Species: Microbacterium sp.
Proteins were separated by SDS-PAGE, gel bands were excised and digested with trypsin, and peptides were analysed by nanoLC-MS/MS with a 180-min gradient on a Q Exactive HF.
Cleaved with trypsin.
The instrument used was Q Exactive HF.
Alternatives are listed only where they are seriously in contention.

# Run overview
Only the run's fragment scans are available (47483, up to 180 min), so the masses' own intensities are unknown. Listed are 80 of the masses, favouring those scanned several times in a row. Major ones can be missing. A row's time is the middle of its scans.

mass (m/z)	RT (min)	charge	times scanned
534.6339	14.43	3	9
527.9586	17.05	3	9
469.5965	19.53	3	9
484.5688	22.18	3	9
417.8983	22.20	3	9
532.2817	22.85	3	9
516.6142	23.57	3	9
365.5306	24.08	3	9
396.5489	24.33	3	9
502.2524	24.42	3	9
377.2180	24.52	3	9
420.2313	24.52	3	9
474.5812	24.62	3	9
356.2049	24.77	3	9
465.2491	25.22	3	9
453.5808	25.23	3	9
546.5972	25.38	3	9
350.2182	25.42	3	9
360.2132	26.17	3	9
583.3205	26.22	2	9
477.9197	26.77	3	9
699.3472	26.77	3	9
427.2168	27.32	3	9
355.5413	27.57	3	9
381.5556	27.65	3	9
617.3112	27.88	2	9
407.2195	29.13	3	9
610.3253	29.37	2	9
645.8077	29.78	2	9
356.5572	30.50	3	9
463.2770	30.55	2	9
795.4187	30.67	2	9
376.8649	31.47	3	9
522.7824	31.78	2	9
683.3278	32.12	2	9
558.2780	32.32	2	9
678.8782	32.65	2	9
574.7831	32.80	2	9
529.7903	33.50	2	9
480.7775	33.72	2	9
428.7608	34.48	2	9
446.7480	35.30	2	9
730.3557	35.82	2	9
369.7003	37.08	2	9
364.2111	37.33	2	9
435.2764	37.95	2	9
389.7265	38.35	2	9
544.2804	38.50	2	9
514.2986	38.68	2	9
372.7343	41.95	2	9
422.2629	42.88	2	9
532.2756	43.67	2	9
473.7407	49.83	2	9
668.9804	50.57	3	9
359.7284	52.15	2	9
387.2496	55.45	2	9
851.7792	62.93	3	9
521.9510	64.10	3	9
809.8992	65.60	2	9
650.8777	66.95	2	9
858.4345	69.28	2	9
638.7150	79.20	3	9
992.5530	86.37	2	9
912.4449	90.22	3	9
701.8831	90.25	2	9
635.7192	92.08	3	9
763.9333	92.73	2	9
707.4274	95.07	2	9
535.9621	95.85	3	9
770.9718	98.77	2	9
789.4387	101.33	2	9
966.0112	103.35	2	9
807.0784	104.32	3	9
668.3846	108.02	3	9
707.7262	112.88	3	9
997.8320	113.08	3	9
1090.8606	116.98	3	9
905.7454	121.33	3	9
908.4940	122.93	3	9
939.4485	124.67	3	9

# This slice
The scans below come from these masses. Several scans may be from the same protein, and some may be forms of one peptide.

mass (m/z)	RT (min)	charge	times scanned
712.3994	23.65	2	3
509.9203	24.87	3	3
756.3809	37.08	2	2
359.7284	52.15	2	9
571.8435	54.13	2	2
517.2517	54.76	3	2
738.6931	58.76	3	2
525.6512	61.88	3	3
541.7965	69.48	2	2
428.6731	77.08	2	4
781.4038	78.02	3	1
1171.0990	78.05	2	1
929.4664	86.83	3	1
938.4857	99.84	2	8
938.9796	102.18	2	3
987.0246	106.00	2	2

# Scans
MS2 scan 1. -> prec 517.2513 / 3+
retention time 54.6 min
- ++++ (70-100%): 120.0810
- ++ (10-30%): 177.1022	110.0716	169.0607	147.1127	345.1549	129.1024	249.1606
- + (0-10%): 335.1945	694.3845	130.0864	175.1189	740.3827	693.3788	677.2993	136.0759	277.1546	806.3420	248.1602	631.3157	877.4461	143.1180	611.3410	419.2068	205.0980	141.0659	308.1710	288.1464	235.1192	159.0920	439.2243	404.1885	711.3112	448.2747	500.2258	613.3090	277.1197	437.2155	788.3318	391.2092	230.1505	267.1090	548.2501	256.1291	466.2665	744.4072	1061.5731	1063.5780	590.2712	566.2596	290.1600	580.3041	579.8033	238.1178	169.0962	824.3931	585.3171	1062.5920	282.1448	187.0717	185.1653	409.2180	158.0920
Rank 1: HPAPDILESWNDR - high, 99%
Assigned peaks:
175.1189,y1
404.1885,y3
590.2712,y4
677.2993,y5
806.3420,y6
235.1192,b2
631.3157,b6
744.4072,b7
158.0920,y1-NH3
788.3318,y6-H2O
288.1464,b3-H2O
500.2258,b5-H2O
613.3090,b6-H2O
110.0716,imm. H
159.0920,imm. W

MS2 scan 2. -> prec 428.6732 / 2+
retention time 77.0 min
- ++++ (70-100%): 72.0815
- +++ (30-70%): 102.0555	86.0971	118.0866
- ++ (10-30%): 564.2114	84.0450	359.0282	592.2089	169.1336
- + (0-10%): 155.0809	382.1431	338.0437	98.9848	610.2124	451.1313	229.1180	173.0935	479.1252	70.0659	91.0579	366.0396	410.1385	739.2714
Rank 1: not identified

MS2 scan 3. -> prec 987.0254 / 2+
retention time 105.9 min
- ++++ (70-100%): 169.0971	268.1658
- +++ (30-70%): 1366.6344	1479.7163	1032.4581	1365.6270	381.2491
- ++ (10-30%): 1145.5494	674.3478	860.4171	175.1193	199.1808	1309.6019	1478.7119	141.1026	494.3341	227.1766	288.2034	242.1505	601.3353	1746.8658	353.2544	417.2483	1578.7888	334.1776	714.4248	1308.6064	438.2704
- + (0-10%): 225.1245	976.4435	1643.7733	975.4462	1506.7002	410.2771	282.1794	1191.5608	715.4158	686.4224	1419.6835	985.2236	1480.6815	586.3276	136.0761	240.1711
Rank 1: unknown

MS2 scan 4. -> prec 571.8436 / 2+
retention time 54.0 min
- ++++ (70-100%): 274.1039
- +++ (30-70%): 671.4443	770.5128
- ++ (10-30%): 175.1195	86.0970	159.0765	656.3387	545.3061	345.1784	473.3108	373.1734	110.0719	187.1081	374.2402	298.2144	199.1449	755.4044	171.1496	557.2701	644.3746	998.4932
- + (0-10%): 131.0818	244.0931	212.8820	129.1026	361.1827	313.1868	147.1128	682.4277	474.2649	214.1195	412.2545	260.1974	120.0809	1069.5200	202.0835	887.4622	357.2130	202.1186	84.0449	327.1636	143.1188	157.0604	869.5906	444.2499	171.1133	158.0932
Rank 1: TGDVVVVVNIK - high, 99%
Assigned peaks:
147.1128,y1
260.1974,y2
374.2402,y3
473.3108,y4
671.4443,y6
770.5128,y7
869.5906,y8
159.0765,b2
274.1039,b3
373.1734,b4
129.1026,y1-H2O
357.2130,y3-NH3
131.0818,a2
345.1784,a4
171.1496,internal-VV-CO
199.1449,internal-VV
214.1195,internal-VN
298.2144,internal-VVV
313.1868,internal-VVN
412.2545,internal-VVVN
86.0970,imm. L/I
Probable co-eluting peptide: GRDVEVVAGDAVAIADR (3+, m/z 571.64): y1 175.1195, y3 361.1827, y4 474.2649, y5 545.3061, b5 557.2701, y6 644.3746, b6 656.3387, b7 755.4044, y9 887.4622, b10 998.4932

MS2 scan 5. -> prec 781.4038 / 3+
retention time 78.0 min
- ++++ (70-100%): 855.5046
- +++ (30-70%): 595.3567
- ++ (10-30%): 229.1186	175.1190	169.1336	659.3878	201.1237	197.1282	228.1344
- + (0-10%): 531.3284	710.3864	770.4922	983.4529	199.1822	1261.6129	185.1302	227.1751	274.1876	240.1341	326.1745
Rank 1: VEITVESADADADGLPVQSGIVR at M+1 - fairly high, 90%
Assigned peaks:
175.1190,y1
274.1876,y2
531.3284,y5
659.3878,y6
855.5046,y8
229.1186,b2
201.1237,a2
169.1336,internal-PV-CO
197.1282,internal-PV
228.1344,internal-VQ

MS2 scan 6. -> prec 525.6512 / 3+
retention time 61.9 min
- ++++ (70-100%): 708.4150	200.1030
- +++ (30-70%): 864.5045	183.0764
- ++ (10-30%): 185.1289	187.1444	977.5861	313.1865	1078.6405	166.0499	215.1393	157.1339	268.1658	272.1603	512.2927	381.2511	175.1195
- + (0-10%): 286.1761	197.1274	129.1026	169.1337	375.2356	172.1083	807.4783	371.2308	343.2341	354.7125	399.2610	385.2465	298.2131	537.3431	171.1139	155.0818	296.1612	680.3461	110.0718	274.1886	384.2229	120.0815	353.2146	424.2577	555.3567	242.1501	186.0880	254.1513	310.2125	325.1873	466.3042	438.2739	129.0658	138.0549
Rank 1: AQLALTLGVPVHTVR - high, 99%
Assigned peaks:
175.1195,y1
274.1886,y2
375.2356,y3
512.2927,y4
708.4150,y6
354.7125,y6(2+)
807.4783,y7
864.5045,y8
977.5861,y9
1078.6405,y10
200.1030,b2
313.1865,b3
384.2229,b4
183.0764,b2-NH3
296.1612,b3-NH3
172.1083,a2
157.1339,internal-LA-CO
169.1337,internal-VP-CO
171.1139,internal-LG
185.1289,internal-LA
187.1444,internal-LT-CO
197.1274,internal-VP
215.1393,internal-LT
242.1501,internal-QL
254.1513,internal-GVP
268.1658,internal-ALT-H2O
272.1603,internal-TLG
286.1761,internal-ALT
298.2131,internal-LAL
371.2308,internal-TLGV
385.2465,internal-LTLG
399.2610,internal-LALT
110.0718,imm. H

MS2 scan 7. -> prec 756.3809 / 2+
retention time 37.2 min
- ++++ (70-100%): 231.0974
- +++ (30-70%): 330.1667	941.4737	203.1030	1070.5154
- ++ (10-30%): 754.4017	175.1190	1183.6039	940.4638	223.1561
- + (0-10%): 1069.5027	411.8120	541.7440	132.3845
Rank 1: TEVIEGEPMTLHR - high, 99%
Assigned peaks:
175.1190,y1
754.4017,y6
940.4638,y8
1069.5027,y9
231.0974,b2
330.1667,b3
203.1030,a2

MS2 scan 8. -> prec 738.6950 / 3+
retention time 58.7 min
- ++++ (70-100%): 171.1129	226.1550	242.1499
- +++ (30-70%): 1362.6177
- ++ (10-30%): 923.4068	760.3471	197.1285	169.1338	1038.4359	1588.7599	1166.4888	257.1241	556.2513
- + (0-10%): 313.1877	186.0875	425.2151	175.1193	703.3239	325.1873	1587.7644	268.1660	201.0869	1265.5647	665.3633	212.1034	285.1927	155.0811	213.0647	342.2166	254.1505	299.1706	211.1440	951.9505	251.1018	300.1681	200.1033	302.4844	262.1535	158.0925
Rank 1: GLAAGGAEPKPVQDYGFMYSR - high, 99%
Assigned peaks:
175.1193,y1
262.1535,y2
425.2151,y3
556.2513,y4
703.3239,y5
760.3471,y6
923.4068,y7
1038.4359,y8
1166.4888,y9
1265.5647,y10
1362.6177,y11
1587.7644,y13
171.1129,b2
242.1499,b3
313.1877,b4
158.0925,y1-NH3
285.1927,a4
169.1338,internal-PV-CO
186.0875,internal-AGG
197.1285,internal-PV
200.1033,internal-AAG
201.0869,internal-AE
226.1550,internal-PK
251.1018,internal-YS
257.1241,internal-AAGG
325.1873,internal-PVQ
665.3633,internal-PKPVQD

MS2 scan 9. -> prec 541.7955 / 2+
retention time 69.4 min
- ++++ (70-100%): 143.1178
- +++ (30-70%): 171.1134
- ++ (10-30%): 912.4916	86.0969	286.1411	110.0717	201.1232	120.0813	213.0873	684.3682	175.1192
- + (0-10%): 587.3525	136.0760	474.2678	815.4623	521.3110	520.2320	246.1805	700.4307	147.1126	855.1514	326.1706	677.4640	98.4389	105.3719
Rank 1: AVDLYGAFVK - high, 99%
Assigned peaks:
147.1126,y1
246.1805,y2
521.3110,y5
684.3682,y6
912.4916,y8
171.1134,b2
286.1411,b3
143.1178,a2
86.0969,imm. L/I
120.0813,imm. F
136.0760,imm. Y

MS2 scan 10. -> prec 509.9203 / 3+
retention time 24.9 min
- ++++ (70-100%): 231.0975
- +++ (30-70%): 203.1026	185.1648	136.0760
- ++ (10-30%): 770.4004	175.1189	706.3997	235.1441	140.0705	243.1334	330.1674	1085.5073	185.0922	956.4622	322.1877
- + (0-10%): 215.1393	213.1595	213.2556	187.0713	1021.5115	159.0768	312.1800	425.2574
Relative to scan 7, this peptide measures about 15.99 Da heavier. Recurring here: that scan's b2, b3 and y1. Moved by the same mass: that scan's y6 to 770.4004, y8 to 956.4622, y9 to 1085.5073.
Rank 1: TEVIEGEPM(ox)TLHR - high, 99%
Assigned peaks:
175.1189,y1
312.1800,y2
425.2574,y3
770.4004,y6
956.4622,y8
1085.5073,y9
231.0975,b2
330.1674,b3
706.3997,y6-CH4SO
1021.5115,y9-CH4SO
203.1026,a2
159.0768,internal-EG-CO
185.1648,internal-VI-CO
187.0713,internal-EG
213.1595,internal-VI
215.1393,internal-TL
243.1334,internal-IE

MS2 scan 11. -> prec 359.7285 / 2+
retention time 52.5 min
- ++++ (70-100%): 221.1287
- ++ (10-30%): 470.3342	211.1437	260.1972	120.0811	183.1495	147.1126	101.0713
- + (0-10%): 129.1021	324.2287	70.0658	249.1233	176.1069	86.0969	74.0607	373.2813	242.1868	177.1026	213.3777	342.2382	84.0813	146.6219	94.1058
Rank 1: unidentified

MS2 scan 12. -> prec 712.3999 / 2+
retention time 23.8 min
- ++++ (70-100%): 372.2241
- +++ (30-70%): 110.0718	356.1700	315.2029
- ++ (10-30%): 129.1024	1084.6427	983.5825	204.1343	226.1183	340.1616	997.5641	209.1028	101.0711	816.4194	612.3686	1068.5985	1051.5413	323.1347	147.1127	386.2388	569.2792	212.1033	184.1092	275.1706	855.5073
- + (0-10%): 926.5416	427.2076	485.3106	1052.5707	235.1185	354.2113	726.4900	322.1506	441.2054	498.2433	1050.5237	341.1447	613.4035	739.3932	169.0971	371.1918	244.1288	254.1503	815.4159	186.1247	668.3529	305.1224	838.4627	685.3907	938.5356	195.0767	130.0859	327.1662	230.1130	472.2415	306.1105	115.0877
Rank 1: NPQTGAEIKIPAGK - high, 99%
Assigned peaks:
147.1127,y1
204.1343,y2
275.1706,y3
372.2241,y4
485.3106,y5
613.4035,y6
726.4900,y7
983.5825,y10
1084.6427,y11
212.1033,b2
340.1616,b3
441.2054,b4
569.2792,b6
1052.5707,b10
129.1024,y1-H2O
130.0859,y1-NH3
186.1247,y2-H2O
354.2113,y4-H2O
195.0767,b2-NH3
322.1506,b3-H2O
323.1347,b3-NH3
184.1092,a2
169.0971,internal-PA
226.1183,internal-PQ
230.1130,internal-QT
327.1662,internal-PQT
371.1918,internal-GAEI
101.0711,imm. Q

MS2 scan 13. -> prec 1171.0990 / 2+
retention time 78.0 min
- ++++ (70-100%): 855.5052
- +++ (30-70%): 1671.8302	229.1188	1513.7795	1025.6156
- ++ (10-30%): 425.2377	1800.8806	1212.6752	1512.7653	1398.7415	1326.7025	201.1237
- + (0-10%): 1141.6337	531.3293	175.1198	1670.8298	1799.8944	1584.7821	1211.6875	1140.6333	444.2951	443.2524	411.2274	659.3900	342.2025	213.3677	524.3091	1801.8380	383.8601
Rank 1: VEITVESADADADGLPVQSGIVR - high, 99%
Assigned peaks:
175.1198,y1
444.2951,y4
531.3293,y5
659.3900,y6
855.5052,y8
1025.6156,y10
1140.6333,y11
1211.6875,y12
1326.7025,y13
1512.7653,y15
1670.8298,y17
1799.8944,y18
229.1188,b2
342.2025,b3
443.2524,b4
425.2377,b4-H2O
524.3091,b5-H2O
201.1237,a2
1141.6337,y11 13C
1513.7795,y15 13C

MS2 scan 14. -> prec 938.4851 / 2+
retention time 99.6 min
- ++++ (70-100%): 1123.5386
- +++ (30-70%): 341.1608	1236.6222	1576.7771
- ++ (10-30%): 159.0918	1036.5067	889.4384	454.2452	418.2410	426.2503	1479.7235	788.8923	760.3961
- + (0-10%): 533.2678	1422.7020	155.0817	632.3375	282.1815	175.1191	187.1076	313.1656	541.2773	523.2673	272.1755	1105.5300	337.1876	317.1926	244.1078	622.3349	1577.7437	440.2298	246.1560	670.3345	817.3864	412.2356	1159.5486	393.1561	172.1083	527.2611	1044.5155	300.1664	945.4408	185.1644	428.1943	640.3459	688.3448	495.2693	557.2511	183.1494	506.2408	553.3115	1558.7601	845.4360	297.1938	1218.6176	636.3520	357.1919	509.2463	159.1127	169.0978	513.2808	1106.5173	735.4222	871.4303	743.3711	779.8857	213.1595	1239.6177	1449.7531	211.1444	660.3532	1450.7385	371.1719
Rank 1: VSIPGWISFEQVDTAAR - high, 99%
Assigned peaks:
175.1191,y1
246.1560,y2
317.1926,y3
418.2410,y4
533.2678,y5
632.3375,y6
760.3961,y7
889.4384,y8
1036.5067,y9
1123.5386,y10
1236.6222,y11
1422.7020,y12
1479.7235,y13
1576.7771,y14
788.8923,y14(2+)
845.4360,y15(2+)
187.1076,b2
640.3459,b6
300.1664,y3-NH3
743.3711,y7-NH3
871.4303,y8-H2O
1105.5300,y10-H2O
1106.5173,y10-NH3
1218.6176,y11-H2O
1558.7601,y14-H2O
779.8857,y14-H2O(2+)
169.0978,b2-H2O
282.1815,b3-H2O
622.3349,b6-H2O
735.4222,b7-H2O
159.1127,a2
155.0817,internal-PG
183.1494,internal-IP-CO
211.1444,internal-IP
244.1078,internal-GW
341.1608,internal-PGW
357.1919,internal-GWI
454.2452,internal-IPGW
541.2773,internal-PGWIS
688.3448,internal-PGWISF
159.0918,imm. W

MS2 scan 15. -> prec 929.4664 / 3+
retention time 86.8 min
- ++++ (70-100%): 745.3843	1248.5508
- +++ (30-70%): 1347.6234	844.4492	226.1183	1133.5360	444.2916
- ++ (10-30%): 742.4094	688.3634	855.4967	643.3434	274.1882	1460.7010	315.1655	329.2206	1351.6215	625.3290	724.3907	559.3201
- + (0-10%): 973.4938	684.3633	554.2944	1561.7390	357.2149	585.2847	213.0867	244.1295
Rank 1: ATAIASGAVIGPDTTLVDC(cam)EVGEDAVVR - high, 99%
Assigned peaks:
274.1882,y2
444.2916,y4
559.3201,y5
688.3634,y6
745.3843,y7
844.4492,y8
973.4938,y9
1133.5360,y10
1248.5508,y11
1347.6234,y12
1460.7010,y13
1561.7390,y14
244.1295,b3
357.2149,b4
643.3434,b8
742.4094,b9
855.4967,b10
226.1183,b3-H2O
554.2944,b7-H2O
625.3290,b8-H2O
724.3907,b9-H2O
329.2206,a4
213.0867,internal-PD
315.1655,internal-SGAV

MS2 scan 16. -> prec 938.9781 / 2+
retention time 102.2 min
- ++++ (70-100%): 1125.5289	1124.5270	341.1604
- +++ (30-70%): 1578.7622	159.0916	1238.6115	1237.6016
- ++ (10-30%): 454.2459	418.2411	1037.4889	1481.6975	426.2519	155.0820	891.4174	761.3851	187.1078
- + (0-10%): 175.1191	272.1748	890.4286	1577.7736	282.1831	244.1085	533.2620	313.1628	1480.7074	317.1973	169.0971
Relative to scan 14, the neutral mass is about 0.99 Da heavier. Recurring here: scan 14's b2, y1, y3, y4 and y5. Moved by the same mass: scan 14's y7 to 761.3851, y8 to 890.4286, y9 to 1037.4889, y10 to 1124.5270, y11 to 1237.6016.
Rank 1: VSIPGWISFEQ(deam)VDTAAR - fairly high, 95%
Assigned peaks:
175.1191,y1
317.1973,y3
418.2411,y4
533.2620,y5
761.3851,y7
890.4286,y8
1037.4889,y9
1124.5270,y10
1237.6016,y11
1480.7074,y13
1577.7736,y14
187.1078,b2
169.0971,b2-H2O
282.1831,b3-H2O
155.0820,internal-PG
244.1085,internal-GW
341.1604,internal-PGW
454.2459,internal-IPGW
159.0916,imm. W
1125.5289,y10 13C

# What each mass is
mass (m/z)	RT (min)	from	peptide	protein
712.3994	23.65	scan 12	NPQTGAEIKIPAGK	HU family DNA-binding protein (A0ACD4B633)
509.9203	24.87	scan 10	TEVIEGEPM(ox)TLHR	D-inositol 3-phosphate glycosyltransferase (A0AAD3X2S0)
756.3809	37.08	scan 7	TEVIEGEPMTLHR	D-inositol 3-phosphate glycosyltransferase (A0AAD3X2S0)
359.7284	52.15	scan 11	unknown	-
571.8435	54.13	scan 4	TGDVVVVVNIK	Dehydrogenase (A0A4Y4B541)
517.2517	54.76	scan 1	HPAPDILESWNDR	Dehydrogenase (A0A4Y4B541)
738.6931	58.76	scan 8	GLAAGGAEPKPVQDYGFMYSR	-
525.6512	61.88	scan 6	AQLALTLGVPVHTVR	-
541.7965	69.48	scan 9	AVDLYGAFVK	-
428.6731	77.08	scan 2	unknown	-
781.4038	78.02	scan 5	VEITVESADADADGLPVQSGIVR at M+1	FHA domain-containing protein (A0A4Y4B4H0)
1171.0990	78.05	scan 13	VEITVESADADADGLPVQSGIVR	FHA domain-containing protein (A0A4Y4B4H0)
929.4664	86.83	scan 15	ATAIASGAVIGPDTTLVDC(cam)EVGEDAVVR	-
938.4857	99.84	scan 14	VSIPGWISFEQVDTAAR	HU family DNA-binding protein (A0ACD4B633)
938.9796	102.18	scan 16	VSIPGWISFEQ(deam)VDTAAR	HU family DNA-binding protein (A0ACD4B633)
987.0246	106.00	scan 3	unknown	-

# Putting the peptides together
- Scans 1 and 4: 2 peptides of Dehydrogenase (MLI01_16410, A0A4Y4B541, Microbacterium maritypicum). These scans cover residues 86-98 and 108-118 of its 158 residues.
- Scans 12, 14 and 16: 2 peptides of HU family DNA-binding protein (NMQ05_17290, A0ACD4B633, Microbacterium maritypicum). These scans cover residues 47-63 and 67-80 of its 95 residues.